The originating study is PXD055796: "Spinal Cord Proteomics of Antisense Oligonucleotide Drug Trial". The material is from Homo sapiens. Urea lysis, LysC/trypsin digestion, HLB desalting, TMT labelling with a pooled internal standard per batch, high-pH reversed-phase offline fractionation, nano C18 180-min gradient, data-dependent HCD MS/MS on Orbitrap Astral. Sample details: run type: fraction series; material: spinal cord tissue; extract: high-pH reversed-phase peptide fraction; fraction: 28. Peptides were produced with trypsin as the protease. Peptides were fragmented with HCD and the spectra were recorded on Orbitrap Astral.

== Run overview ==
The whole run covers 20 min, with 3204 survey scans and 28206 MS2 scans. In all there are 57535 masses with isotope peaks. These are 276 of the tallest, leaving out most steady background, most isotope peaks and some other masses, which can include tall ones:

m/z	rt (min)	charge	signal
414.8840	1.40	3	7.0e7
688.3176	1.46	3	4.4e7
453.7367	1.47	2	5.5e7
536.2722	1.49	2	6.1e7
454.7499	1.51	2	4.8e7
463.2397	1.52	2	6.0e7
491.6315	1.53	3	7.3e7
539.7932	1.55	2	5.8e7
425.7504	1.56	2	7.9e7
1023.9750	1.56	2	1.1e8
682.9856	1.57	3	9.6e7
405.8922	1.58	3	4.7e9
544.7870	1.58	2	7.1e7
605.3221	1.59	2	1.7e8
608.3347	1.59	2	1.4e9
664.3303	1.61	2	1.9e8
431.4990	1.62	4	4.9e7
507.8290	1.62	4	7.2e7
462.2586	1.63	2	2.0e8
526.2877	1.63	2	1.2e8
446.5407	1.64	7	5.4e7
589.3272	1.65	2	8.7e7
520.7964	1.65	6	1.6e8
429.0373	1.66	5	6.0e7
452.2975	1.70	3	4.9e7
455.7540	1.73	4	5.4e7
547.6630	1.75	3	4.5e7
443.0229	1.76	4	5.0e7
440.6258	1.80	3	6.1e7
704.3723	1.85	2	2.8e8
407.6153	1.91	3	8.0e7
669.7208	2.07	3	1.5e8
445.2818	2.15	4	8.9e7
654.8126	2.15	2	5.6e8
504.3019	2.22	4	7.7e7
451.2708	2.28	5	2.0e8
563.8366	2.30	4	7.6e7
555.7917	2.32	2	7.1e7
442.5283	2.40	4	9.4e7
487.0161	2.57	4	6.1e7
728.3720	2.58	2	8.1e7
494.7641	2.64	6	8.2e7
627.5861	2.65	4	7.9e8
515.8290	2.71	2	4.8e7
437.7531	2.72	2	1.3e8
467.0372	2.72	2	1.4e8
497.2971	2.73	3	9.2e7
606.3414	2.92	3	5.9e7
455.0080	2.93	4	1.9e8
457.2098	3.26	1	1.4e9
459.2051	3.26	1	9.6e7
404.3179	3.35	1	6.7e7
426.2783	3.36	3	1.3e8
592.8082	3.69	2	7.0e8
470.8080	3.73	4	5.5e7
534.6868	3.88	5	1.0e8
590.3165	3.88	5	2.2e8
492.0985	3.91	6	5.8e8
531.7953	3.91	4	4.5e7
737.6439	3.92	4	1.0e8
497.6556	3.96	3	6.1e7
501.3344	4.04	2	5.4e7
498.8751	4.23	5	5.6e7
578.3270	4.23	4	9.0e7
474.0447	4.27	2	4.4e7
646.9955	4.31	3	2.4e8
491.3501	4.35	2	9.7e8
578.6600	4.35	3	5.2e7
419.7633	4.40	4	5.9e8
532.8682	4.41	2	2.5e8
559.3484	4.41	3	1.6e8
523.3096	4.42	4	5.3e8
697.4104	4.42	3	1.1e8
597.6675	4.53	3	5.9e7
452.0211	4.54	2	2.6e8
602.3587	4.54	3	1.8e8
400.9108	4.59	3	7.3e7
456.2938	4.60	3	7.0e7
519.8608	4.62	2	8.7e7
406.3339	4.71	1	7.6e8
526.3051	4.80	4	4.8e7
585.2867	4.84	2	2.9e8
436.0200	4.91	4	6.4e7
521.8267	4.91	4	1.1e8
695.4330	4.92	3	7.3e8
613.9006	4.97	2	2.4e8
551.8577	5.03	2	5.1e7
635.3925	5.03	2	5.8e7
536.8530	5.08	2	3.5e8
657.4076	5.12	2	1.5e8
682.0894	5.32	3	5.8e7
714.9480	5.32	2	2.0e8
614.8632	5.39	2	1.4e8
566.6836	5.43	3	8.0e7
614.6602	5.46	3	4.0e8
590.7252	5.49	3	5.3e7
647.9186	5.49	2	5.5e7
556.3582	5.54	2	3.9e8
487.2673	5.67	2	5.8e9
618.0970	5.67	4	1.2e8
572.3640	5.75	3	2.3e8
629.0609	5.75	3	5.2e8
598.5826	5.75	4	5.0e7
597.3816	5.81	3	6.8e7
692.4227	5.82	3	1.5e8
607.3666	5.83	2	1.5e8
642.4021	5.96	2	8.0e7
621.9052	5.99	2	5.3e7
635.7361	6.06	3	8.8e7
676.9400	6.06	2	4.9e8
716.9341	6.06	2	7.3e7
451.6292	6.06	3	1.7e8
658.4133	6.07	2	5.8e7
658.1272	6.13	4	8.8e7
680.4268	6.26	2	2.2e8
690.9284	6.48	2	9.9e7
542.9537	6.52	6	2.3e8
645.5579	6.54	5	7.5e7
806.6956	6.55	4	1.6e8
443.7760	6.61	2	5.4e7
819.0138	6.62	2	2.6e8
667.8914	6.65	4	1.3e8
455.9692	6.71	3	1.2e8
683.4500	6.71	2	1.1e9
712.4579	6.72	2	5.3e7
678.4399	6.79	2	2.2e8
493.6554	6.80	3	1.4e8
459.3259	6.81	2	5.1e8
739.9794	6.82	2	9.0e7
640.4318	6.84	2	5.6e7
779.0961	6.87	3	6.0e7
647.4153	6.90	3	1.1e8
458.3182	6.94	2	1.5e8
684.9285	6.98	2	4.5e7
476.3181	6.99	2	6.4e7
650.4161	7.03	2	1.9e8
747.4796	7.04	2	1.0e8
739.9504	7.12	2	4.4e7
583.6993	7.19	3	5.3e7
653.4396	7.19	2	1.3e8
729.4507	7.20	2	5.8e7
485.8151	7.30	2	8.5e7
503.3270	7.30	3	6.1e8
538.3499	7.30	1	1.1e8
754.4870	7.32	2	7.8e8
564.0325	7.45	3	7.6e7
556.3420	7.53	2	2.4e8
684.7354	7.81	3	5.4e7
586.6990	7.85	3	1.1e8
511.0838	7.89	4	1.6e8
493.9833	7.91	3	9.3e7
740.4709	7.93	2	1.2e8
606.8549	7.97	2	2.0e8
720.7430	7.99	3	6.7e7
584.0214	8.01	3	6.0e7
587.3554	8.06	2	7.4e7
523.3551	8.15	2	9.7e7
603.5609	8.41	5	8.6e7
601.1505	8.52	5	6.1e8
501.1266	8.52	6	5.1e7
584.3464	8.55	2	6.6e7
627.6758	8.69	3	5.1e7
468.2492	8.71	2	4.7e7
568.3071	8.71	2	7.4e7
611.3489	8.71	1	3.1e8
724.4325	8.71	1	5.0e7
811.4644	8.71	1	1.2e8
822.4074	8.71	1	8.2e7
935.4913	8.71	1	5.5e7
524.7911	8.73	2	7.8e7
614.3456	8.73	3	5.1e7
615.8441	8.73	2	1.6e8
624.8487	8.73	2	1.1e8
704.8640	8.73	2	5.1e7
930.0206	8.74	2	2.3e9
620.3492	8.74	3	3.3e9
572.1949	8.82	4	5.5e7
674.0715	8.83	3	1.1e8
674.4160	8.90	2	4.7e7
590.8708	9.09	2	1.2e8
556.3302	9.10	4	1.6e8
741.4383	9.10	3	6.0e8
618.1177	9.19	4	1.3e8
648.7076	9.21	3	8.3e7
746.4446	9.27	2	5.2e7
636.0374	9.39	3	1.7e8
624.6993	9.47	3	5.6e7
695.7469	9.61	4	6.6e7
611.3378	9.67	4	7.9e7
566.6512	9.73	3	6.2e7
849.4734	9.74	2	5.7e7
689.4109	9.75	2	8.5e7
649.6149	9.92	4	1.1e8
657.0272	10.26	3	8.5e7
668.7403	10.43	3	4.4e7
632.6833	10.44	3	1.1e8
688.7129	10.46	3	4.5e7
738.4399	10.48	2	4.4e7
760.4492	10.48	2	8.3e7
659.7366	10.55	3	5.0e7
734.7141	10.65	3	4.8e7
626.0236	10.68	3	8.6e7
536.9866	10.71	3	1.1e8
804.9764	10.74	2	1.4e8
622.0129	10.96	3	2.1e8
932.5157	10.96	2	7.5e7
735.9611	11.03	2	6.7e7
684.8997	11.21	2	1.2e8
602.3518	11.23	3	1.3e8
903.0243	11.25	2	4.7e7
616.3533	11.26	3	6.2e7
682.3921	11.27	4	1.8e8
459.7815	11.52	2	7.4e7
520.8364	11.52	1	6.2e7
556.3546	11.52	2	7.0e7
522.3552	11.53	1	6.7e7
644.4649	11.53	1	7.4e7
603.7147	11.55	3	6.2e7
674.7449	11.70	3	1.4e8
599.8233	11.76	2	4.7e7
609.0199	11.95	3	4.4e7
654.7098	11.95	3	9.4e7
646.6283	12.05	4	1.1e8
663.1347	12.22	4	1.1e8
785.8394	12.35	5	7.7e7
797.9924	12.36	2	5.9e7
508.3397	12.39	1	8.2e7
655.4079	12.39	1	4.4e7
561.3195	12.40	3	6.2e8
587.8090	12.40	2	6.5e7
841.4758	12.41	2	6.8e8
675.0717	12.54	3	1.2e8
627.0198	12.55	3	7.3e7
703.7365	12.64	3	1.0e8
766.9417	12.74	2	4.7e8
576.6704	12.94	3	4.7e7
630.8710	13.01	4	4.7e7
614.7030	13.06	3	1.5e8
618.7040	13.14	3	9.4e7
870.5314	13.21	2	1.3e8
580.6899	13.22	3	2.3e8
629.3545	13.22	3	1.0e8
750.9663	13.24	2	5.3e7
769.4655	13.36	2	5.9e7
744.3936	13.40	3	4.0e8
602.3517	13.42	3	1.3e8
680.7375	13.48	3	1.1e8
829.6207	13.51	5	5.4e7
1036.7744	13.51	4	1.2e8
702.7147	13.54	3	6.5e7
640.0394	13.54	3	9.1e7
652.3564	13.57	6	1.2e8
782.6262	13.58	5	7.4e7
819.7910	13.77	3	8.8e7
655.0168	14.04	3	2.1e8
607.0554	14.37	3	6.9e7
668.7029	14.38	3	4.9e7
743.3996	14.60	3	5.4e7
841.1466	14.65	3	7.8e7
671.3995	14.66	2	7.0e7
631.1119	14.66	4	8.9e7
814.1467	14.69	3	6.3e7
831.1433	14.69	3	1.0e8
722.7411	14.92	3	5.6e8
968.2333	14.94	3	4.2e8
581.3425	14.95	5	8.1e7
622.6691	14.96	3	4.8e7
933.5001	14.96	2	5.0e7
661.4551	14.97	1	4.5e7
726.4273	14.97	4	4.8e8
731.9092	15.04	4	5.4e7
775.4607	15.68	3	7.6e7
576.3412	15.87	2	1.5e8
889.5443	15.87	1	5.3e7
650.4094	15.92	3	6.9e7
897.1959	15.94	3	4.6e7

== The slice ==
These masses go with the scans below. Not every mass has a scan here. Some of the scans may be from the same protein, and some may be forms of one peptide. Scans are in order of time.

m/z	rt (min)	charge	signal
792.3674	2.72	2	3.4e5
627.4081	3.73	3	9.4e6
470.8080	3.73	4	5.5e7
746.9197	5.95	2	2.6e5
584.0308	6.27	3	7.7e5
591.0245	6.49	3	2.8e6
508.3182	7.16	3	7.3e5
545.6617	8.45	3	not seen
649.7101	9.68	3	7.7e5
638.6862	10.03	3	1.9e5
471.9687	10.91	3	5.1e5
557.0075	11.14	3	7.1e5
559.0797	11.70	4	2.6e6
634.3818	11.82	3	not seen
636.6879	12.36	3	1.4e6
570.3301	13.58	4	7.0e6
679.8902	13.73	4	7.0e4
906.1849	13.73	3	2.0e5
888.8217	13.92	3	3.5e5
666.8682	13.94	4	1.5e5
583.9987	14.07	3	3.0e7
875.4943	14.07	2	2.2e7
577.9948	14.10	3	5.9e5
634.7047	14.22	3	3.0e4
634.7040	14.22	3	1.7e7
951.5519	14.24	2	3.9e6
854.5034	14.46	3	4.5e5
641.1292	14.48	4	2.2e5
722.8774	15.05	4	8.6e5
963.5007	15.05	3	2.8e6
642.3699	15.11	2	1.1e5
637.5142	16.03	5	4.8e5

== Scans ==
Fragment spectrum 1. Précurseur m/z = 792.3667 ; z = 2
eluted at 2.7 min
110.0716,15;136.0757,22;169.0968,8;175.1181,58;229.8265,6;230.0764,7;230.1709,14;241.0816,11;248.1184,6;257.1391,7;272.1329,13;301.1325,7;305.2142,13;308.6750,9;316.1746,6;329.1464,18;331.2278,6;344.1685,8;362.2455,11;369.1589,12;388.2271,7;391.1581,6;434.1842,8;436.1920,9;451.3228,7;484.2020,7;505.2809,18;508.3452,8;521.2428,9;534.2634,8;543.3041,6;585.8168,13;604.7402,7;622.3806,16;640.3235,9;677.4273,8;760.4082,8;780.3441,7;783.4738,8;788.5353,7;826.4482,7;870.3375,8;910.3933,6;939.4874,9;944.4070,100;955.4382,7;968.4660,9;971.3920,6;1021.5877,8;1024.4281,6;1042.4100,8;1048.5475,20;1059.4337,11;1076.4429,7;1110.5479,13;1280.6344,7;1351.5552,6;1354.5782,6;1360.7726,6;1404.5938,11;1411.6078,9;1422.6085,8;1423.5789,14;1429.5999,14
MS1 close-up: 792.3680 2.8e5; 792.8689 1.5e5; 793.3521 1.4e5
Candidates, best first:
- [TMTpro]-GYN[Deamidated]AQEYYDR (confidence 0.45)
Protein: Glycogen phosphorylase, muscle form (PYGM, P11217), if the peptide is right
Annotated peaks:
immonium Y: 136.0757
y1: 175.1181
y2-18: 272.1329
intact tag: 305.2142
internal AQE: 329.1464
b3: 640.3235
y7: 944.4070
b6: 968.4660
y8-17: 1042.4100
y8: 1059.4337

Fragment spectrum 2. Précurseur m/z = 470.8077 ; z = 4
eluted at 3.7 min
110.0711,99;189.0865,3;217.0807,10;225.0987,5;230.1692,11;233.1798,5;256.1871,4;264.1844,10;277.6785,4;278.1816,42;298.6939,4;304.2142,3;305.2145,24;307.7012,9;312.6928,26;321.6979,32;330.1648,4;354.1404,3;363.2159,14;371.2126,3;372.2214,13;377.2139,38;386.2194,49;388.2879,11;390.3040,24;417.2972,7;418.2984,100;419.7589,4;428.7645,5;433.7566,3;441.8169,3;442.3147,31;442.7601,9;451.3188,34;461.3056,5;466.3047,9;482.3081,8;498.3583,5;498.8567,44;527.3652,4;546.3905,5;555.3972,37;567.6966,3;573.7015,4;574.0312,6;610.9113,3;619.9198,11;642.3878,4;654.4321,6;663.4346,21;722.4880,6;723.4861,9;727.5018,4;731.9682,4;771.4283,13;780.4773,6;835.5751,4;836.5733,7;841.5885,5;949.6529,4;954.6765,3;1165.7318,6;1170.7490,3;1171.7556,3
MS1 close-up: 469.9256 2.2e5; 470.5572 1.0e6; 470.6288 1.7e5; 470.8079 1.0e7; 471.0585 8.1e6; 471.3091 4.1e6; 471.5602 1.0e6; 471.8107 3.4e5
Candidates, best first:
- [TMTpro]-IHSEILK[TMTpro]K[TMTpro] (confidence 0.99)
Protein: Glycogen phosphorylase, muscle form (PYGM, P11217)
Annotated peaks:
immonium H: 110.0711
internal SE-28: 189.0865
internal SE: 217.0807
internal HS: 225.0987
b2^2: 278.1816
intact tag: 305.2145
b3-18^2: 312.6928
b3^2: 321.6979
internal SEI: 330.1648
internal HSE: 354.1404
b4-18^2: 377.2139
b4^2: 386.2194
a1: 390.3040
b1: 418.2984
b5-18^2: 433.7566
y2^2: 442.3147
b5^2: 442.7601
y1: 451.3188
precursor-18^4: 466.3047
y3^2: 498.8567
a2: 527.3652
internal LK[TMTpro]: 546.3905
y4^2: 555.3972
y5-18^2: 610.9113
y5^2: 619.9198
b3: 642.3878
y6-18^2: 654.4321
y6^2: 663.4346
y7^2: 731.9682
b4: 771.4283

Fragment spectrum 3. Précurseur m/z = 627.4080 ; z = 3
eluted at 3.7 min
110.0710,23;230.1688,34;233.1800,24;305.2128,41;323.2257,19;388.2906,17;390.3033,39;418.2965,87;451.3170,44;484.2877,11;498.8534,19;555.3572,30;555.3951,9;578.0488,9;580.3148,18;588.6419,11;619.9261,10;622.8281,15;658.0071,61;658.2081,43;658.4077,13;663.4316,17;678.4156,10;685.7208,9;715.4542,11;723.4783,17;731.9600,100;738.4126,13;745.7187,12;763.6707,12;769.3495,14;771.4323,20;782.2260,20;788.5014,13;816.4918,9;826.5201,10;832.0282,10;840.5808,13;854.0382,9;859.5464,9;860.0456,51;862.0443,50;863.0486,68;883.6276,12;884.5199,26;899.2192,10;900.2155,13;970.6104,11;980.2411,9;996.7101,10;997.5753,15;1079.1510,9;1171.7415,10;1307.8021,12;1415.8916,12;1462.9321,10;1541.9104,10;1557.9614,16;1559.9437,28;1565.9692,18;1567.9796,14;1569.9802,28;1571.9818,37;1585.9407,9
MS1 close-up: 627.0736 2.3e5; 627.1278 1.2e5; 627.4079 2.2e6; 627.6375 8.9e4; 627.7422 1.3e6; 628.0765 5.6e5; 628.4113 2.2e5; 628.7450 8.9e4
Same neutral mass as scan 2, at another charge and at about the same time. The peaks in common include scan 2's b1, b4, y1, y3^2, y4^2, y5^2, y6^2 and y7^2.
Candidates, best first:
- [TMTpro]-IHSEILK[TMTpro]K[TMTpro] (confidence 0.99)
Protein: Glycogen phosphorylase, muscle form (PYGM, P11217)
Annotated peaks:
immonium H: 110.0710
intact tag: 305.2128
a1: 390.3033
b1: 418.2965
y1: 451.3170
y3^2: 498.8534
b2: 555.3572
y4^2: 555.3951
y5^2: 619.9261
y6^2: 663.4316
b7^2: 715.4542
y7^2: 731.9600
b4: 771.4323
y2: 883.6276
b5: 884.5199
y3: 996.7101
y7: 1462.9321

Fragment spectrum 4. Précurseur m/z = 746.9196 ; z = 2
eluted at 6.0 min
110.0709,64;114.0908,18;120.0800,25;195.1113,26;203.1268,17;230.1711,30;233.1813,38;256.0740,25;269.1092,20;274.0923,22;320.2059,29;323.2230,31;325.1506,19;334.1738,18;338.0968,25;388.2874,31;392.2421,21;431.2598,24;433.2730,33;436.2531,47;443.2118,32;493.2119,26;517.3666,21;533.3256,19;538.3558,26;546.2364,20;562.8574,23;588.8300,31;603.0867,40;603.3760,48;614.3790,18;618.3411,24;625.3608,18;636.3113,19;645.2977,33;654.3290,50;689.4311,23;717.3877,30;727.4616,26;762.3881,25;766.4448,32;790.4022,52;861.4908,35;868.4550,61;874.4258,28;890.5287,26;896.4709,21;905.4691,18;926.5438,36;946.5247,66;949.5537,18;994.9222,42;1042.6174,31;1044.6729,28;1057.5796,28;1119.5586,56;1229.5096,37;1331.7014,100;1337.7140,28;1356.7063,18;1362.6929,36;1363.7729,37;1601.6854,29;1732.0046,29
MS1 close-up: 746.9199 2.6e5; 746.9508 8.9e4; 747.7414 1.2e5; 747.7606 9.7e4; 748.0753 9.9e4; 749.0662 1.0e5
Candidates, best first:
- [TMTpro]-MMSLTSSK[TMTpro] (confidence 0.90)
Protein: Serine protease HTRA1 (HTRA1, Q92743)
Annotated peaks:
b1: 436.2531
y2: 538.3558
b3-18: 636.3113
b3: 654.3290
b5: 868.4550
y6: 926.5438
y7: 1057.5796

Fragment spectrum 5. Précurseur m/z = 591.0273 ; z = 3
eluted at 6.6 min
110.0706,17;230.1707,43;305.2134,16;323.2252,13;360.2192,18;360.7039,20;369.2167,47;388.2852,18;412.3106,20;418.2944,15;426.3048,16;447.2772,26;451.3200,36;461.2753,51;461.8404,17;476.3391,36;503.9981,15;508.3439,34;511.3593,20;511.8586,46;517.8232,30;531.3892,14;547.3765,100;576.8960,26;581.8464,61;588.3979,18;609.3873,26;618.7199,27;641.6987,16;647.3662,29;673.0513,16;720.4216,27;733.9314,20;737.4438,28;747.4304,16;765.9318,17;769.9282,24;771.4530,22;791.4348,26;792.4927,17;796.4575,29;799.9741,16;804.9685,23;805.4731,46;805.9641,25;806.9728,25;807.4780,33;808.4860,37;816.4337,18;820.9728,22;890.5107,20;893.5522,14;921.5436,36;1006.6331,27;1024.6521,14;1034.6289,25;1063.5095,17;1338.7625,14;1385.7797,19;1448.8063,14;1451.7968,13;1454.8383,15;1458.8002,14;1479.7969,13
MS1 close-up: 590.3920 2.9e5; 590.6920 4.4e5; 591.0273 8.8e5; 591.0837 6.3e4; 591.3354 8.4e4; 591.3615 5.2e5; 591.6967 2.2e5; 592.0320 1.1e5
Candidates, best first:
- [TMTpro]-RFEALLQTGK[TMTpro] (confidence 0.99)
Protein: Interleukin-1 receptor-associated kinase 4 (IRAK4, Q9NWZ3)
Annotated peaks:
intact tag: 305.2134
y4-18^2: 360.2192
b3-17^2: 360.7039
b3^2: 369.2167
y1: 451.3200
b5^2: 461.2753
y2: 508.3439
b6^2: 517.8232
b7^2: 581.8464
y3: 609.3873
y9-17^2: 647.3662
y4-17: 720.4216
y4: 737.4438
b4-17: 791.4348
a5: 893.5522
b5: 921.5436
a6: 1006.6331
b6: 1034.6289

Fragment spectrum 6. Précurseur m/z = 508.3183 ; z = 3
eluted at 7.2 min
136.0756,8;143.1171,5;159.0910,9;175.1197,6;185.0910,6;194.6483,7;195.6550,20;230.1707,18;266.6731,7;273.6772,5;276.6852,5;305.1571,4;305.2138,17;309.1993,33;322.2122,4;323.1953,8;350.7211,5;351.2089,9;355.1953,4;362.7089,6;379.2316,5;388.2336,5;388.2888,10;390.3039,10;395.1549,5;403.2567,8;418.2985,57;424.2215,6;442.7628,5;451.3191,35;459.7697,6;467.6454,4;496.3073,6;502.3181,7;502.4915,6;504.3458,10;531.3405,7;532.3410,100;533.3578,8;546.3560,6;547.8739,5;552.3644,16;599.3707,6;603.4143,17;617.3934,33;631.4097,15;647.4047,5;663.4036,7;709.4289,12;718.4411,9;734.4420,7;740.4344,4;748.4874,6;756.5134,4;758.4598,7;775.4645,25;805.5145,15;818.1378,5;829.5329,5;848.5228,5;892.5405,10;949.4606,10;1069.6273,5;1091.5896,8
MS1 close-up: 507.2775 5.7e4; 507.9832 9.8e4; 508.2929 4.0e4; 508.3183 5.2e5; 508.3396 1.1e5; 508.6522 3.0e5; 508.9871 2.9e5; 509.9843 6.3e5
Candidates, best first:
- [TMTpro]-INVSGLT[Dehydrated]TK[TMTpro] (confidence 0.90)
Protein: Aspartate aminotransferase, cytoplasmic (GOT1, P17174)
Annotated peaks:
internal T[Dehydrated]T: 185.0910
y2^2: 276.6852
intact tag: 305.2138
y3-18^2: 309.1993
internal GLT[Dehydrated]T: 355.1953
a1: 390.3039
y5^2: 403.2567
b1: 418.2985
y1: 451.3191
y7^2: 496.3073
precursor-18^3: 502.3181
a2: 504.3458
b2: 532.3410
y2: 552.3644
a3: 603.4143
y3-18: 617.3934
b3: 631.4097
b4: 718.4411
y4: 748.4874
b5: 775.4645
y5: 805.5145
y6: 892.5405

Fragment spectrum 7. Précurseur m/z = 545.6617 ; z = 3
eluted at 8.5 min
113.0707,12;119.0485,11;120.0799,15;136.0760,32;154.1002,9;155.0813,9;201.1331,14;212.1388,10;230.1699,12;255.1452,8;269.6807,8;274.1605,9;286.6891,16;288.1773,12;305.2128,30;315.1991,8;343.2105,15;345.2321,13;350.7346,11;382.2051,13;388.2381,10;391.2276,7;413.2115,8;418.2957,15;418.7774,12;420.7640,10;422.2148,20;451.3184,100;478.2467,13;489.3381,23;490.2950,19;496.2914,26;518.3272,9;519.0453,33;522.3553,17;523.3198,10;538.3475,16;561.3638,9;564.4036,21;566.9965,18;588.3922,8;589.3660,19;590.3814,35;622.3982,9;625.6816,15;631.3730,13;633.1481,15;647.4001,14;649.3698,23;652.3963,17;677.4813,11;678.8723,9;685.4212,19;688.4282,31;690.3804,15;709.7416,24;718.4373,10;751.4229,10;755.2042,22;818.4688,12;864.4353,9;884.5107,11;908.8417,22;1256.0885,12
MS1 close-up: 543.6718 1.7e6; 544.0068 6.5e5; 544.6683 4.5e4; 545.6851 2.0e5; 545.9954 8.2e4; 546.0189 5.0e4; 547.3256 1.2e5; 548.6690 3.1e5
Candidates, best first:
- [TMTpro]-GQVVYVFSK[TMTpro] (confidence 0.98)
Protein: Melanoma-derived growth regulatory protein (MIA, Q16674)
Annotated peaks:
immonium F: 120.0799
immonium Y: 136.0760
y2^2: 269.6807
intact tag: 305.2128
y3^2: 343.2105
y1: 451.3184
b2: 490.2950
y2: 538.3475
a3: 561.3638
b3: 589.3660
y3: 685.4212
b4: 688.4282

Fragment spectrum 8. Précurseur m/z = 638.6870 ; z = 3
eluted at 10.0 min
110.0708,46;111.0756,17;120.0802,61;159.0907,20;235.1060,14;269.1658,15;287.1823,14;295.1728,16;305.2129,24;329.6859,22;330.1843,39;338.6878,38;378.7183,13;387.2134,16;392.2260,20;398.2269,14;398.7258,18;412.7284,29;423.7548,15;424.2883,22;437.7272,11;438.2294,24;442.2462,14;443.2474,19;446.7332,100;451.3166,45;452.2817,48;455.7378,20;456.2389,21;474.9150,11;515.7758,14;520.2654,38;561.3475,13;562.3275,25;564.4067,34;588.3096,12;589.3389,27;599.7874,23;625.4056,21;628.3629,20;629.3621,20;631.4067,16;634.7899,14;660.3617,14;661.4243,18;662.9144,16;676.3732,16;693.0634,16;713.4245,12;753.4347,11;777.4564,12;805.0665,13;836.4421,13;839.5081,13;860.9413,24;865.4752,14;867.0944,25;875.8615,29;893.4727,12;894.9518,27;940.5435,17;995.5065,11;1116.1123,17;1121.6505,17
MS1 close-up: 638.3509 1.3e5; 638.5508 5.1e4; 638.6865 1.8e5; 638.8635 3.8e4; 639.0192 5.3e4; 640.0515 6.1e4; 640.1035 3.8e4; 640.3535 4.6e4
Candidates, best first:
- [TMTpro]-FHSFSFYELK[TMTpro] isolated at M+1 (confidence 0.95)
Protein: Interleukin-1 receptor-associated kinase 4 (IRAK4, Q9NWZ3)
Annotated peaks:
immonium H: 110.0708
immonium F: 120.0802
b2^2: 295.1728
intact tag: 305.2129
b3-18^2: 329.6859
b3-18^2 13C: 330.1843
b3^2: 338.6878
a1: 424.2883
b5-18^2: 446.7332
y1: 451.3166
b1: 452.2817
b5^2: 455.7378
b5^2 13C: 456.2389
b6-18^2: 520.2654
a2: 561.3475
y2: 564.4067
b2: 589.3389
b3: 676.3732

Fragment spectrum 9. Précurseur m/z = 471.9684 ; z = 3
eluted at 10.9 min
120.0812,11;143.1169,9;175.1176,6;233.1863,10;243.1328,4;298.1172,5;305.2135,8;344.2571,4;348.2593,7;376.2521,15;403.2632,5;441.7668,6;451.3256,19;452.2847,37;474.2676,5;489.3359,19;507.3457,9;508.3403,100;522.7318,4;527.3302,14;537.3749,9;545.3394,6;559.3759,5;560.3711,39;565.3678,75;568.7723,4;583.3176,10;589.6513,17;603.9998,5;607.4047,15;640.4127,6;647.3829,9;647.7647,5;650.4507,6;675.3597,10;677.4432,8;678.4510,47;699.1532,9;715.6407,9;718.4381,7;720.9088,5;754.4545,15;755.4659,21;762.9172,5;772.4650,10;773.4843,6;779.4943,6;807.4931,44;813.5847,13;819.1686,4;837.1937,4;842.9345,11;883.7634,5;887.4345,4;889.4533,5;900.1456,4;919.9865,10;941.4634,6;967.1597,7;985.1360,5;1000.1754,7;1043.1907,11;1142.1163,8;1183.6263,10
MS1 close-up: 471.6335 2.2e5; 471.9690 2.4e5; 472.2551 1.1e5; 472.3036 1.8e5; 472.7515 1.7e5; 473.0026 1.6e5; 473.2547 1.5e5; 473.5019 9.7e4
Candidates, best first:
- [TMTpro]-FLLEVGK[TMTpro] (confidence 0.99)
Protein: Synaptic vesicle glycoprotein 2C (SV2C, Q496J9)
Annotated peaks:
immonium F: 120.0812
internal LE: 243.1328
intact tag: 305.2135
y1: 451.3256
b1: 452.2847
y2: 508.3403
a2: 537.3749
b2: 565.3678
y3: 607.4047
a3: 650.4507
b3: 678.4510
y4-18: 718.4381
a4: 779.4943
b4: 807.4931

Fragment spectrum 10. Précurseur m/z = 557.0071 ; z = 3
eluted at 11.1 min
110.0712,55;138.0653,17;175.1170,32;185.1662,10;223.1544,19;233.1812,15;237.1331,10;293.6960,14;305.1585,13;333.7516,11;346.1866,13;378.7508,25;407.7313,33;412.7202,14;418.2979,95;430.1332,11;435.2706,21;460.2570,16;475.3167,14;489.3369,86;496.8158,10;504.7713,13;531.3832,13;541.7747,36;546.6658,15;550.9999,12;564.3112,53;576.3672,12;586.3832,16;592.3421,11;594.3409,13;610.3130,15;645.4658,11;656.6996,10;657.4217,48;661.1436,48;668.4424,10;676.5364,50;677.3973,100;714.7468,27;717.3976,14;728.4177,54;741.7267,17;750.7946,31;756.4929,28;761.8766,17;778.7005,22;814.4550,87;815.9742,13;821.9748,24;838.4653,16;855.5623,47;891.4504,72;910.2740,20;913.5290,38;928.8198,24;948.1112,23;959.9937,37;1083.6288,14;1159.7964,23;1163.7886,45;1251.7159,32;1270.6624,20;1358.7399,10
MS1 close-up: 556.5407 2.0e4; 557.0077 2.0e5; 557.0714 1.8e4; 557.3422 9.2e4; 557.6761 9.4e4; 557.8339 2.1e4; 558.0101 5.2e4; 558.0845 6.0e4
Candidates, best first:
- [TMTpro]-IAPAVVHIELFR (confidence 0.99)
Protein: Serine protease HTRA1 (HTRA1, Q92743)
Annotated peaks:
immonium H: 110.0712
y1: 175.1170
internal VH: 237.1331
y2-17: 305.1585
y6^2: 407.7313
b1: 418.2979
y3: 435.2706
b2: 489.3369
b7^2: 496.8158
precursor-18^3: 550.9999
y4: 564.3112
b3: 586.3832
b4: 657.4217
y5: 677.3973
b5: 756.4929
y6: 814.4550
b6: 855.5623
y7: 913.5290
y9: 1083.6288
y11: 1251.7159

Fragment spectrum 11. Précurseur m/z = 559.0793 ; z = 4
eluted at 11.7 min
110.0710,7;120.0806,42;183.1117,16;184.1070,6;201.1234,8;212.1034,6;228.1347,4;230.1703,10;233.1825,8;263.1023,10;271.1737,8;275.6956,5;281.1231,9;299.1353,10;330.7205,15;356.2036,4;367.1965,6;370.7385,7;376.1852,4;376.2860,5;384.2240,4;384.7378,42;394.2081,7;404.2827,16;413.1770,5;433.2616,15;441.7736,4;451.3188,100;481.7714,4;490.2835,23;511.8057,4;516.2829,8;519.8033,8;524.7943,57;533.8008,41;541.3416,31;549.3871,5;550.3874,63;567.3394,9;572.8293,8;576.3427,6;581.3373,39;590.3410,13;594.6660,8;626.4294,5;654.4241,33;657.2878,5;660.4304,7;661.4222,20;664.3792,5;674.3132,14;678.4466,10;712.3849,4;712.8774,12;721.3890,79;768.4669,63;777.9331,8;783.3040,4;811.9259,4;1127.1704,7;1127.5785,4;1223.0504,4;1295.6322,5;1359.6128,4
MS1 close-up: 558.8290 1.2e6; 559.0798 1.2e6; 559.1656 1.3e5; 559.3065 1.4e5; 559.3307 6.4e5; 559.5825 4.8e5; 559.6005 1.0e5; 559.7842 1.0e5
Candidates, best first:
- [TMTpro]-VHINPNSLFDIQVK[TMTpro] isolated at M+1 (confidence 0.99)
Protein: Glycogen phosphorylase, muscle form (PYGM, P11217)
Annotated peaks:
immonium H: 110.0710
immonium F: 120.0806
internal SL-18: 183.1117
internal NP-28: 184.1070
internal SL: 201.1234
internal NP: 212.1034
internal IN: 228.1347
internal FD: 263.1023
b2^2: 271.1737
y2^2: 275.6956
internal PNS-18: 281.1231
internal PNS: 299.1353
internal LFD: 376.1852
a1: 376.2860
b4^2: 384.7378
b1: 404.2827
internal NPNS: 413.1770
b5^2: 433.2616
y1: 451.3188
b6-17^2: 481.7714
b6^2: 490.2835
b7-18^2: 524.7943
b7^2: 533.8008
b2: 541.3416
y2: 550.3874
b8-18^2: 581.3373
b8^2: 590.3410
a3: 626.4294
b3: 654.4241
y3-18: 660.4304
y3-17: 661.4222
internal PNSLFD: 674.3132
y3: 678.4466
b10-18^2: 712.3849
b10-17^2: 712.8774
b10^2: 721.3890
b4: 768.4669
b11^2: 777.9331

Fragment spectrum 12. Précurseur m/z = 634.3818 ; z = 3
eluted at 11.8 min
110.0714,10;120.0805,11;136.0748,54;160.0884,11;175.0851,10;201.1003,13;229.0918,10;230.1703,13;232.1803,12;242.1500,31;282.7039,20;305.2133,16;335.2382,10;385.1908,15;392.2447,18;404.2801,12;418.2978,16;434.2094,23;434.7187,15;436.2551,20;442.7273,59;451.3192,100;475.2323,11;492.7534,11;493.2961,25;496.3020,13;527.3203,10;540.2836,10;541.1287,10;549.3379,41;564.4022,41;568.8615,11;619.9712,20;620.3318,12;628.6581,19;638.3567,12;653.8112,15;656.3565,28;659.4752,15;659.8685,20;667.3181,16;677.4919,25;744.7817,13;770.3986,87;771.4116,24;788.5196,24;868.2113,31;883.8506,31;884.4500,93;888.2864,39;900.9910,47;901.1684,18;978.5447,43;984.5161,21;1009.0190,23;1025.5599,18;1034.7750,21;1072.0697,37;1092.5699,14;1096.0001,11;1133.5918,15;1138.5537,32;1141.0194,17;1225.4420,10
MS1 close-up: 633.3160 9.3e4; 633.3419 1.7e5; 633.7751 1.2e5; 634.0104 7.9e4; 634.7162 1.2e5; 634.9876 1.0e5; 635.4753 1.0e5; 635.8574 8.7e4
Candidates, best first:
- [TMTpro]-STYNNVLQLIK[TMTpro] (confidence 0.99)
Protein: Isoform 2 of Intermembrane lipid transfer protein VPS13A (VPS13A, Q96RL7-2) (or a close relative)
Annotated peaks:
immonium Y: 136.0748
y2^2: 282.7039
intact tag: 305.2133
b1: 392.2447
y1: 451.3192
b2: 493.2961
y2: 564.4022
b3-18: 638.3567
b3: 656.3565
y3-18: 659.4752
y3: 677.4919
b4: 770.3986
y4-17: 788.5196
b5: 884.4500

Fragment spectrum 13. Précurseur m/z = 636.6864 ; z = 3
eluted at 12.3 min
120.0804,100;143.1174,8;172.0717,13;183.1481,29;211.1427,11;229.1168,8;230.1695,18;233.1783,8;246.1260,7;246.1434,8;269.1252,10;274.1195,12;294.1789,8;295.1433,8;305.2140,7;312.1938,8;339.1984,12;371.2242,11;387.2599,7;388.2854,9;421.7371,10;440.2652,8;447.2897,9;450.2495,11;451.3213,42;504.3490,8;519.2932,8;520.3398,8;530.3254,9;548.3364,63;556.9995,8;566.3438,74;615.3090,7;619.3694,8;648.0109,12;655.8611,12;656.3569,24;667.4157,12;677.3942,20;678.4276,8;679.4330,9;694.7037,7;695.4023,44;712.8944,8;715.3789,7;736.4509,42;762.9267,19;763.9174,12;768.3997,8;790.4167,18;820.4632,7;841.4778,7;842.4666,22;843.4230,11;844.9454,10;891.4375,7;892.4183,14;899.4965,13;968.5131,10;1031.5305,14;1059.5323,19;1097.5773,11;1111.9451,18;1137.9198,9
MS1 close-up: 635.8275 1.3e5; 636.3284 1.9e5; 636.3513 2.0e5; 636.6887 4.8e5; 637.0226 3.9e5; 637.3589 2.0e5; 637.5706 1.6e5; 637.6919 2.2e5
Candidates, best first:
- [TMTpro]-AATFFGC[Carbamidomethyl]IGIDK[TMTpro] (confidence 0.99)
Protein: Adenosine kinase (ADK, P55263)
Annotated peaks:
immonium F: 120.0804
internal ID: 229.1168
internal FF: 295.1433
intact tag: 305.2140
b2: 447.2897
y1: 451.3213
a3: 520.3398
b3-18: 530.3254
b3: 548.3364
y2: 566.3438
b4-18: 677.3942
y3: 679.4330
b4: 695.4023
y4: 736.4509
b5: 842.4666
b6: 899.4965
a7: 1031.5305
b7: 1059.5323

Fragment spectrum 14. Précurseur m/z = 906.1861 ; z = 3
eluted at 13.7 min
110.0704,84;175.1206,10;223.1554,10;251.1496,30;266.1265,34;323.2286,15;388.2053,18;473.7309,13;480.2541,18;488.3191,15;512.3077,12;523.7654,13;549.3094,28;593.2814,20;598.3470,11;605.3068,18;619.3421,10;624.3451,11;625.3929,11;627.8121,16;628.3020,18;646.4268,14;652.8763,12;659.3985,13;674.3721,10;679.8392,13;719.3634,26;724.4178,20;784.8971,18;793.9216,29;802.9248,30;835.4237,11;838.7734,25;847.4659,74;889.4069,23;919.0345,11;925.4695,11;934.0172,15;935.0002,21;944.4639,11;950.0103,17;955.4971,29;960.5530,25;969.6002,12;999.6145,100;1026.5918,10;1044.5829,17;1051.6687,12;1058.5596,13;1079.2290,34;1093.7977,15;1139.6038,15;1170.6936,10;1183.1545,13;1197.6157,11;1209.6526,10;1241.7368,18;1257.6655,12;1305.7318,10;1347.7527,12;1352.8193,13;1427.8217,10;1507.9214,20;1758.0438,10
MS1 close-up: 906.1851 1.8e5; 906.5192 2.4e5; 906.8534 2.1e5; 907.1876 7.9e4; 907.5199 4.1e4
Candidates, best first:
- [TMTpro]-QWLDLHLHQEIPTSLLILSR (confidence 0.99)
Protein: Mitochondrial proton/calcium exchanger protein (LETM1, O95202)
Annotated peaks:
immonium H: 110.0704
y1: 175.1206
internal HLH: 388.2053
y4: 488.3191
internal PTSLL: 512.3077
b6^2: 549.3094
b2: 619.3421
internal PTSLLI: 625.3929
b8^2: 674.3721
b10-18^2: 793.9216
b10^2: 802.9248
b4: 847.4659
b13-17^2: 950.0103
b5: 960.5530
y9: 999.6145
b15^2: 1058.5596
y11: 1241.7368
b8: 1347.7527

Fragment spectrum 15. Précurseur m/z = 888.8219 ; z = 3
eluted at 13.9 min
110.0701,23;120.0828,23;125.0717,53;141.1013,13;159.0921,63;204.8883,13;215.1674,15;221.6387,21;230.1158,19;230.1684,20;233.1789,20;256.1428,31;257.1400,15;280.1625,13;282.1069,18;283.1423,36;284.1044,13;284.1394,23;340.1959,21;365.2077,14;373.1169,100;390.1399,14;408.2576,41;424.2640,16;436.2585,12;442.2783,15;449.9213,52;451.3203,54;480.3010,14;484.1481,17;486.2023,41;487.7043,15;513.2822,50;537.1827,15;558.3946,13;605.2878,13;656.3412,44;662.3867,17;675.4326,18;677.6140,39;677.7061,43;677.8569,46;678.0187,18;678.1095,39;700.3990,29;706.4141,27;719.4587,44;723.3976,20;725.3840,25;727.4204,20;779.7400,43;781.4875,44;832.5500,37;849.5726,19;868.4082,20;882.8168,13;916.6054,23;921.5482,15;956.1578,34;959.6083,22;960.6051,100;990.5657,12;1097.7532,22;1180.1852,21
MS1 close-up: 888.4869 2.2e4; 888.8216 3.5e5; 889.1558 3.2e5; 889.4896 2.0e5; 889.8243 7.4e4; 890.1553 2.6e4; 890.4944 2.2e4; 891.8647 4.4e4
Candidates, best first:
- [TMTpro]-ITTVLQPC[Carbamidomethyl]DLFYQTTQK[TMTpro] (confidence 0.90)
Protein: Isoform 2 of Intermembrane lipid transfer protein VPS13A (VPS13A, Q96RL7-2) (or a close relative)
Annotated peaks:
immonium F: 120.0828
y1: 451.3203
b4: 719.4587
y4: 781.4875
b5: 832.5500
precursor-18^3: 882.8168
b6: 960.6051

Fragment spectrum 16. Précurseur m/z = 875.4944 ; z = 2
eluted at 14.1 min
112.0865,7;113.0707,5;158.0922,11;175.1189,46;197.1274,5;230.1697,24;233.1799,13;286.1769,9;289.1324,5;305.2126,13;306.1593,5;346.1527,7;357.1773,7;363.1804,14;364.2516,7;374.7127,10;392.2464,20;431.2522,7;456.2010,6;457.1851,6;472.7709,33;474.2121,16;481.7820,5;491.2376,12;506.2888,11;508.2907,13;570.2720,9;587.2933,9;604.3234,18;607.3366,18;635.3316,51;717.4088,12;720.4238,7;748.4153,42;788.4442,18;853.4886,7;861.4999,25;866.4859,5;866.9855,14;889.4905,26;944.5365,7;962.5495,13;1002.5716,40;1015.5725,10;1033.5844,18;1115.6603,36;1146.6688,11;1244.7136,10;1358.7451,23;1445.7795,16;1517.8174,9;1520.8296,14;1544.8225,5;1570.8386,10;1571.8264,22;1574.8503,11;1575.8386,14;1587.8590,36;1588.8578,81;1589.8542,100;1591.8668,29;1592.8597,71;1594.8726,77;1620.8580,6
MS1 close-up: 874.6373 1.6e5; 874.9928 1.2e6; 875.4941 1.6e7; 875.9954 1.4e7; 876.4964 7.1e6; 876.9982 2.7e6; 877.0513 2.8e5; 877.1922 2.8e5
Candidates, best first:
- [TMTpro]-SNEILTAIIQGMR (confidence 0.99)
Protein: Importin subunit beta-1 (KPNB1, Q14974)
Annotated peaks:
immonium R-17: 112.0865
y1-17: 158.0922
y1: 175.1189
internal LTA: 286.1769
y2-17: 289.1324
intact tag: 305.2126
y2: 306.1593
y3-17: 346.1527
internal NEI: 357.1773
y3: 363.1804
a1: 364.2516
b1: 392.2464
y4-17: 474.2121
y4: 491.2376
b2: 506.2888
y5-17: 587.2933
y5: 604.3234
a3: 607.3366
b3: 635.3316
y6: 717.4088
a4: 720.4238
b4: 748.4153
y7: 788.4442
b5: 861.4999
precursor-18^2: 866.4859
precursor-17^2: 866.9855
y8: 889.4905
b6-18: 944.5365
b6: 962.5495
y9: 1002.5716
b7-18: 1015.5725
b7: 1033.5844
y10: 1115.6603
b8: 1146.6688
y11: 1244.7136
y12: 1358.7451

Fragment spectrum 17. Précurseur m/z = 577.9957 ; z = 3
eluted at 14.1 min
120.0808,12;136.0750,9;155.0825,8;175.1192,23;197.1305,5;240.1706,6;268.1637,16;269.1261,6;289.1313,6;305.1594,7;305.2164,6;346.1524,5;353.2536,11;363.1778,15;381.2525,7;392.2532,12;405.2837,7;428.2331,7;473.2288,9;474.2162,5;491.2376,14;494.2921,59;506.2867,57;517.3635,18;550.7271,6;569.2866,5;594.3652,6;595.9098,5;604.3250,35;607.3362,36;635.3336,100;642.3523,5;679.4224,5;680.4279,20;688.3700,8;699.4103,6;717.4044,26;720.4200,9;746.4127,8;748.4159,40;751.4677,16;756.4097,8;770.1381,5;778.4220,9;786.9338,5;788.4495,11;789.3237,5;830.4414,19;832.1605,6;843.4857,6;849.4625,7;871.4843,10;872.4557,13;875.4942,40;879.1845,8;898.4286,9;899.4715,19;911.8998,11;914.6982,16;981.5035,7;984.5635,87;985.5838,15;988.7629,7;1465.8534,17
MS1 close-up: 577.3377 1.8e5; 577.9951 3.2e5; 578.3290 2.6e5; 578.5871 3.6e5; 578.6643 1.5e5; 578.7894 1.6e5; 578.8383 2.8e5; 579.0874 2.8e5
Compared with scan 16, the neutral mass is about 18.01 Da lighter. The peaks in common include scan 16's b3, b4, y1, y3, y4, y5, y6 and y7. Shifted by that mass: that scan's y8 to 871.4843, y9 to 984.5635.
Candidates, best first:
- [TMTpro]-SNEILT[Dehydrated]AIIQGMR (confidence 0.85)
Protein: Importin subunit beta-1 (KPNB1, Q14974)
Annotated peaks:
internal T[Dehydrated]A: 155.0825
y1: 175.1192
internal LT[Dehydrated]: 197.1305
internal LT[Dehydrated]A: 268.1637
y2-17: 289.1313
intact tag: 305.2164
y3-17: 346.1524
y3: 363.1778
internal ILT[Dehydrated]A: 381.2525
b1: 392.2532
y4-18: 473.2288
y4-17: 474.2162
y4: 491.2376
b2: 506.2867
y5: 604.3250
a3: 607.3362
b3: 635.3336
y6: 717.4044
a4: 720.4200
b4: 748.4159
y7: 788.4495
b5-18: 843.4857
y8: 871.4843
y9: 984.5635

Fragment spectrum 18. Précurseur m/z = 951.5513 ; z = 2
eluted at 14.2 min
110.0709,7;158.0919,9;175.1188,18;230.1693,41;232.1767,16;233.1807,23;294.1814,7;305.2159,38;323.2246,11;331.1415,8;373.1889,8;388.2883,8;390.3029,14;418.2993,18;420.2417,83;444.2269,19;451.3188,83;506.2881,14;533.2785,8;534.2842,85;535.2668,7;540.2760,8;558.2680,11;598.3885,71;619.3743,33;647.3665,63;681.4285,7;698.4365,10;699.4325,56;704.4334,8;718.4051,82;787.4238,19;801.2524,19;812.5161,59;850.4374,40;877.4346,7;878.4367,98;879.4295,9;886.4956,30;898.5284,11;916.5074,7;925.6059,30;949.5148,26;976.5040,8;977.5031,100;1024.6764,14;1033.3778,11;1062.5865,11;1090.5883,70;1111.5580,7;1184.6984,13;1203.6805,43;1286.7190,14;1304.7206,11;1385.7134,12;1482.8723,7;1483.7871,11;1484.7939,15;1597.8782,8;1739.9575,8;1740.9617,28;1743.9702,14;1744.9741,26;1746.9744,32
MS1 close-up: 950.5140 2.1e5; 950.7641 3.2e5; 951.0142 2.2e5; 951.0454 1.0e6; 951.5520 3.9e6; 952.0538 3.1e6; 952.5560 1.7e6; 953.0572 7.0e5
Candidates, best first:
- [TMTpro]-DNIAC[Carbamidomethyl]VILTFK[TMTpro] (confidence 0.99)
Protein: Glucose-6-phosphate 1-dehydrogenase (G6PD, P11413)
Annotated peaks:
intact tag: 305.2159
internal AC[Carbamidomethyl]V: 331.1415
internal C[Carbamidomethyl]VI: 373.1889
b1: 420.2417
internal IAC[Carbamidomethyl]V: 444.2269
y1: 451.3188
a2: 506.2881
b2: 534.2842
y2: 598.3885
a3: 619.3743
b3: 647.3665
y3-18: 681.4285
y3: 699.4325
b4: 718.4051
y4: 812.5161
a5: 850.4374
b5: 878.4367
y5: 925.6059
a6: 949.5148
b6: 977.5031
y6: 1024.6764
a7: 1062.5865
b7: 1090.5883
y7: 1184.6984
b8: 1203.6805
b9-18: 1286.7190
b9: 1304.7206
y10: 1482.8723

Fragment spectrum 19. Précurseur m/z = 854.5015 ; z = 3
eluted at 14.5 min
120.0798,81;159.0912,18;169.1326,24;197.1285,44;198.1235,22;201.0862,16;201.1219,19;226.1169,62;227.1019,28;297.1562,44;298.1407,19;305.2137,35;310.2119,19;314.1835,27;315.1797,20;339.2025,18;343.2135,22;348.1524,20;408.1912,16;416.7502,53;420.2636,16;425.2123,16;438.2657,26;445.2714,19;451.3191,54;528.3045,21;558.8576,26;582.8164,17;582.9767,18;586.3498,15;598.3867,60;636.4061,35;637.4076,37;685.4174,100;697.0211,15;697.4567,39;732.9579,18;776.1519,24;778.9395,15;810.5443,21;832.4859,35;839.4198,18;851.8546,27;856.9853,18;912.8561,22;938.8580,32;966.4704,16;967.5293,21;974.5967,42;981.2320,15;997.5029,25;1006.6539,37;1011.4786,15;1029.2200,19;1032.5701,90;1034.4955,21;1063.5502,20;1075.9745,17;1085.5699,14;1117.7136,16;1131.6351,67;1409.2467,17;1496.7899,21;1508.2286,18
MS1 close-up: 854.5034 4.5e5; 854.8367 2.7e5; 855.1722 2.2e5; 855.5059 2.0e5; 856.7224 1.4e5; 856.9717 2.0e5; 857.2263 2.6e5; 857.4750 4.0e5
Candidates, best first:
- [TMTpro]-PPSVFAEVPQAQPVLVFK[TMTpro] (confidence 0.99)
Protein: Aspartate aminotransferase, cytoplasmic (GOT1, P17174)
Annotated peaks:
immonium F: 120.0798
internal PQA: 297.1562
intact tag: 305.2137
internal PVL: 310.2119
internal FAE: 348.1524
internal PQAQ: 425.2123
y1: 451.3191
b3: 586.3498
y2: 598.3867
b4: 685.4174
y3: 697.4567
y4: 810.5443
b5: 832.4859
y6: 1006.6539
b7: 1032.5701
b8: 1131.6351

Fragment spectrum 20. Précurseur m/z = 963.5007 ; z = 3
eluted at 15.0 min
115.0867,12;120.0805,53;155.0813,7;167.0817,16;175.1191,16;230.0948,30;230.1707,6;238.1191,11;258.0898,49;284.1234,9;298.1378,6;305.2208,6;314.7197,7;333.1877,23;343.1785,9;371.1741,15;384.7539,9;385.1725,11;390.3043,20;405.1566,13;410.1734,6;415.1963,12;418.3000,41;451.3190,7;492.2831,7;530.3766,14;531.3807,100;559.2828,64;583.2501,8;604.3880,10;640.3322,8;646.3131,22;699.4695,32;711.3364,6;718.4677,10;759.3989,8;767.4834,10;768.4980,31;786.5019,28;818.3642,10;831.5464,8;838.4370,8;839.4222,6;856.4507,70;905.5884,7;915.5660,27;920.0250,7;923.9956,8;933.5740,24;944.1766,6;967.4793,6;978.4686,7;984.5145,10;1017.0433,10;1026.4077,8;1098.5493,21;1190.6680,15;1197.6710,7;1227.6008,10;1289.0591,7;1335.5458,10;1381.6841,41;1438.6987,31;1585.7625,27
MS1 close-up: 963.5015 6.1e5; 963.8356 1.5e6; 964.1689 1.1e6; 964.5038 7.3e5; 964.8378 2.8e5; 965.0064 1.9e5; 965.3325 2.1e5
Candidates, best first:
- [TMTpro]-LLPASFPC[Carbamidomethyl]IFGPGENQPLSPEASR (confidence 0.99)
Protein: 5-oxoprolinase (OPLAH, O14841)
Annotated peaks:
immonium F: 120.0805
internal GP: 155.0813
y1: 175.1191
internal PC[Carbamidomethyl]-28: 230.0948
internal PC[Carbamidomethyl]: 258.0898
internal PGE: 284.1234
internal PEA: 298.1378
y3: 333.1877
internal PC[Carbamidomethyl]I: 371.1741
internal SPEA: 385.1725
a1: 390.3043
internal FPC[Carbamidomethyl]: 405.1566
b1: 418.3000
b2: 531.3807
y5: 559.2828
y6: 646.3131
b4: 699.4695
y14-17^2: 711.3364
y7: 759.3989
b5-18: 768.4980
b5: 786.5019
y8-18: 838.4370
y8-17: 839.4222
y8: 856.4507
b6-18: 915.5660
b6: 933.5740
y9-17: 967.4793
y18^2: 978.4686
y9: 984.5145
y10: 1098.5493
b8: 1190.6680
y11: 1227.6008
y13: 1381.6841
y14: 1438.6987
y15: 1585.7625

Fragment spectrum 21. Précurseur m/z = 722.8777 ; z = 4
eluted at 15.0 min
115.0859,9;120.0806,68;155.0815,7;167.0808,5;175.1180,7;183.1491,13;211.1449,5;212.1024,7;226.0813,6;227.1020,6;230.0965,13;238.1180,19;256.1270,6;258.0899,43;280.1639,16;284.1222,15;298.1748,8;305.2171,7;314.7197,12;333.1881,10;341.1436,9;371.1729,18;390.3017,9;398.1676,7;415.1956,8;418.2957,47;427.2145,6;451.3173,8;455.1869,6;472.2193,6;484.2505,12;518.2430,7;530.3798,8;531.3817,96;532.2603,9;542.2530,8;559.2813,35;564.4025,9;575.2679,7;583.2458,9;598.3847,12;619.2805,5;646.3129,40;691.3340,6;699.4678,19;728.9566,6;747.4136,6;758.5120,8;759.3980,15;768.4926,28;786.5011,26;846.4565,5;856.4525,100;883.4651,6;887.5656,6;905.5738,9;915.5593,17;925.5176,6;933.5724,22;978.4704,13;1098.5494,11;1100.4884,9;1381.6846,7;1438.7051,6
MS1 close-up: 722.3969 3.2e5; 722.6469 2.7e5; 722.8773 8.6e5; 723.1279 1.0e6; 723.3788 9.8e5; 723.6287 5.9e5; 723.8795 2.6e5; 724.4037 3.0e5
Same neutral mass as scan 20, in a different charge state and at about the same time. Recurring here: that scan's y5, y6, y7, y8, y10, y13, y14 and y18^2.
Candidates, best first:
- [TMTpro]-LLPASFPC[Carbamidomethyl]IFGPGENQPLSPEASR (confidence 0.99)
Protein: 5-oxoprolinase (OPLAH, O14841)
Annotated peaks:
immonium F: 120.0806
internal GP: 155.0815
y1: 175.1180
internal LP-28: 183.1491
internal LP: 211.1449
internal GPG: 212.1024
internal PE: 227.1020
internal PC[Carbamidomethyl]-28: 230.0965
internal PAS-18: 238.1180
internal PAS: 256.1270
internal PC[Carbamidomethyl]: 258.0899
internal PLS-18: 280.1639
internal PGE: 284.1222
internal PLS: 298.1748
y3: 333.1881
internal GPGE: 341.1436
internal PC[Carbamidomethyl]I: 371.1729
a1: 390.3017
internal PGEN: 398.1676
b1: 418.2957
internal LSPE: 427.2145
y9-17^2: 484.2505
internal FPC[Carbamidomethyl]I: 518.2430
b2: 531.3817
y5-17: 542.2530
y5: 559.2813
y6: 646.3129
y13^2: 691.3340
b4: 699.4678
a5: 758.5120
y7: 759.3980
b5-18: 768.4926
b5: 786.5011
y8: 856.4525
a6: 905.5738
b6-18: 915.5593
b6: 933.5724
y18^2: 978.4704
y10: 1098.5494
y13: 1381.6846
y14: 1438.7051

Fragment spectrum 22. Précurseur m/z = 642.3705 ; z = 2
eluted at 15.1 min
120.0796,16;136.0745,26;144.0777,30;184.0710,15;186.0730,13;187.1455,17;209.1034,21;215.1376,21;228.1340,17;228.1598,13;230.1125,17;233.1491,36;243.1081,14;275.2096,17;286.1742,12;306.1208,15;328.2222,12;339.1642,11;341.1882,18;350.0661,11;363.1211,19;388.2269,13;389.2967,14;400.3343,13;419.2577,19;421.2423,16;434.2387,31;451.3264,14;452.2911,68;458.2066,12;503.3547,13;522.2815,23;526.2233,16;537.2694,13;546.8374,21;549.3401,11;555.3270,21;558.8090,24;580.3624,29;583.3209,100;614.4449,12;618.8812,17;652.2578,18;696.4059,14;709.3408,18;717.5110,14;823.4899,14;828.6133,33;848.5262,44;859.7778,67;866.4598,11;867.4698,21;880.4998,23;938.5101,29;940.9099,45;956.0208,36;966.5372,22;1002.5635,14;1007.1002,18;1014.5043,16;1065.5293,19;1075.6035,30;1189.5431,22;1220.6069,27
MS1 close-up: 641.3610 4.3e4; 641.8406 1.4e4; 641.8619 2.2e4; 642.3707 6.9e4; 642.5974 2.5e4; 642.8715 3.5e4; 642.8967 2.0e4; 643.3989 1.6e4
Candidates, best first:
- [TMTpro]-FMLNGALTI (confidence 0.99)
Protein: Glycogen phosphorylase, muscle form (PYGM, P11217) (or a close relative)
Annotated peaks:
immonium F: 120.0796
y2-18: 215.1376
y2: 233.1491
internal NGA: 243.1081
internal ALT: 286.1742
y3-18: 328.2222
a2: 555.3270
b2: 583.3209
b3: 696.4059
b5: 867.4698
b6: 938.5101

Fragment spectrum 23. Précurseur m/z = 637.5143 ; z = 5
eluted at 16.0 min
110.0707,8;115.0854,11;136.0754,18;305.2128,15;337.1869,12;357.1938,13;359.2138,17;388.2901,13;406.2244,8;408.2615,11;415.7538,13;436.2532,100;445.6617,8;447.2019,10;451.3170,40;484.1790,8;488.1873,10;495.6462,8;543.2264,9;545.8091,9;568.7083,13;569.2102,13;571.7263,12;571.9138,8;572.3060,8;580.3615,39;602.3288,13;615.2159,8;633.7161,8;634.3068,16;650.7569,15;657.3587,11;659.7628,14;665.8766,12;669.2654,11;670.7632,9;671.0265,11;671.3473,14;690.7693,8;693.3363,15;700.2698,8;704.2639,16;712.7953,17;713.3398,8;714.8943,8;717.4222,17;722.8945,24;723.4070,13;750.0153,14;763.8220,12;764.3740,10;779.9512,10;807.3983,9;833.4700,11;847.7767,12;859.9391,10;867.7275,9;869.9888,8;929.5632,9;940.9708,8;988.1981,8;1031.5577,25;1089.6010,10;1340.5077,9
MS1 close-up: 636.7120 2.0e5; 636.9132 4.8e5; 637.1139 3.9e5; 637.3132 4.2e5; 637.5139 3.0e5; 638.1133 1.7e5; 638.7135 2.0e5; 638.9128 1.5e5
Candidates, best first:
- [TMTpro]-MNDADSTSVEAMYSVASQC[Carbamidomethyl]LHEK[TMTpro] isolated at M+2 (confidence 0.45)
Protein: Interleukin-1 receptor-associated kinase 4 (IRAK4, Q9NWZ3), if the peptide is right
Annotated peaks:
immonium H: 110.0707
immonium Y: 136.0754
intact tag: 305.2128
y3^2: 359.2138
a1: 408.2615
y4^2: 415.7538
b1: 436.2532
y1: 451.3170
y2: 580.3615
y3: 717.4222

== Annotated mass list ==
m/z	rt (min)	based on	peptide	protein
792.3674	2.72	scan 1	[TMTpro]-GYN[Deamidated]AQEYYDR (only a guess)	PYGM, if the peptide is right
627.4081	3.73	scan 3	[TMTpro]-IHSEILK[TMTpro]K[TMTpro]	PYGM
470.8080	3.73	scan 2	[TMTpro]-IHSEILK[TMTpro]K[TMTpro]	PYGM
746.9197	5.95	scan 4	[TMTpro]-MMSLTSSK[TMTpro]	HTRA1
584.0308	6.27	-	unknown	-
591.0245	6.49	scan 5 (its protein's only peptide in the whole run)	[TMTpro]-RFEALLQTGK[TMTpro]	IRAK4 (rests on one peptide)
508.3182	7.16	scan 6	[TMTpro]-INVSGLT[Dehydrated]TK[TMTpro]	GOT1
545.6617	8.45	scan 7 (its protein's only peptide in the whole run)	[TMTpro]-GQVVYVFSK[TMTpro]	MIA (rests on one peptide)
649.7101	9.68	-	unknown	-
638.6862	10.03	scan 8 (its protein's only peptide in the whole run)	[TMTpro]-FHSFSFYELK[TMTpro] isolated at M+1	IRAK4 (rests on one peptide)
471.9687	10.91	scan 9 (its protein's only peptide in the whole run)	[TMTpro]-FLLEVGK[TMTpro]	SV2C (rests on one peptide)
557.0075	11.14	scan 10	[TMTpro]-IAPAVVHIELFR	HTRA1
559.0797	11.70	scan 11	[TMTpro]-VHINPNSLFDIQVK[TMTpro] isolated at M+1	PYGM
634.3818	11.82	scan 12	[TMTpro]-STYNNVLQLIK[TMTpro]	VPS13A (or a close relative)
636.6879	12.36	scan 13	[TMTpro]-AATFFGC[Carbamidomethyl]IGIDK[TMTpro]	ADK
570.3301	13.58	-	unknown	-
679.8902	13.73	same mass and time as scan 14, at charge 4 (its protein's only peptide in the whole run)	[TMTpro]-QWLDLHLHQEIPTSLLILSR	LETM1 (rests on one peptide)
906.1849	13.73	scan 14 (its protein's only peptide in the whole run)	[TMTpro]-QWLDLHLHQEIPTSLLILSR	LETM1 (rests on one peptide)
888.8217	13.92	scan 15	[TMTpro]-ITTVLQPC[Carbamidomethyl]DLFYQTTQK[TMTpro]	VPS13A (or a close relative)
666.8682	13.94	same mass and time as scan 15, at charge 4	[TMTpro]-ITTVLQPC[Carbamidomethyl]DLFYQTTQK[TMTpro]	VPS13A (or a close relative)
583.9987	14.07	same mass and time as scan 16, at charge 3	[TMTpro]-SNEILTAIIQGMR	KPNB1
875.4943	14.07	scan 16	[TMTpro]-SNEILTAIIQGMR	KPNB1
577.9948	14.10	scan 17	[TMTpro]-SNEILT[Dehydrated]AIIQGMR	KPNB1
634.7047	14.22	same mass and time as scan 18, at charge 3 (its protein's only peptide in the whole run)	[TMTpro]-DNIAC[Carbamidomethyl]VILTFK[TMTpro]	G6PD (rests on one peptide)
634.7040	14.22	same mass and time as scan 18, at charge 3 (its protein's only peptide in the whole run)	[TMTpro]-DNIAC[Carbamidomethyl]VILTFK[TMTpro]	G6PD (rests on one peptide)
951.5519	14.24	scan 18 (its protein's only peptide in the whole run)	[TMTpro]-DNIAC[Carbamidomethyl]VILTFK[TMTpro]	G6PD (rests on one peptide)
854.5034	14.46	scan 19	[TMTpro]-PPSVFAEVPQAQPVLVFK[TMTpro]	GOT1
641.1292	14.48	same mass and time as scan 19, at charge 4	[TMTpro]-PPSVFAEVPQAQPVLVFK[TMTpro]	GOT1
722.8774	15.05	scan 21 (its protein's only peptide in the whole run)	[TMTpro]-LLPASFPC[Carbamidomethyl]IFGPGENQPLSPEASR	OPLAH (rests on one peptide)
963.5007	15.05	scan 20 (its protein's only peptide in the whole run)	[TMTpro]-LLPASFPC[Carbamidomethyl]IFGPGENQPLSPEASR	OPLAH (rests on one peptide)
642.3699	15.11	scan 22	[TMTpro]-FMLNGALTI	PYGM (or a close relative)
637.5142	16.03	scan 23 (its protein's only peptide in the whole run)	[TMTpro]-MNDADSTSVEAMYSVASQC[Carbamidomethyl]LHEK[TMTpro] isolated at M+2 (only a guess)	IRAK4, if the peptide is right (rests on one peptide)

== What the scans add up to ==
- Scans 2, 3, 11 and 22: 3 peptides of Glycogen phosphorylase, muscle form (PYGM, P11217). These scans cover residues 459-466, 556-569 and 682-690 of its 842 residues. 1 of the peptides could also come from a close relative. Scan 1 may belong here too.
- Scans 4 and 10: 2 peptides of Serine protease HTRA1 (HTRA1, Q92743). These scans cover residues 179-190 and 387-394 of its 480 residues.
- Scans 5 and 8: 2 peptides of Interleukin-1 receptor-associated kinase 4 (IRAK4, Q9NWZ3). These scans cover residues 55-64 and 165-174 of its 460 residues. Scan 23 may belong here too.
- Scans 6 and 19: 2 peptides of Aspartate aminotransferase, cytoplasmic (GOT1, P17174). These scans cover residues 3-20 and 388-396 of its 413 residues.
- Scans 12 and 15: 2 peptides of Isoform 2 of Intermembrane lipid transfer protein VPS13A (VPS13A, Q96RL7-2). These scans cover residues 978-988 and 1619-1635 of its 3095 residues. Each could also come from a close relative.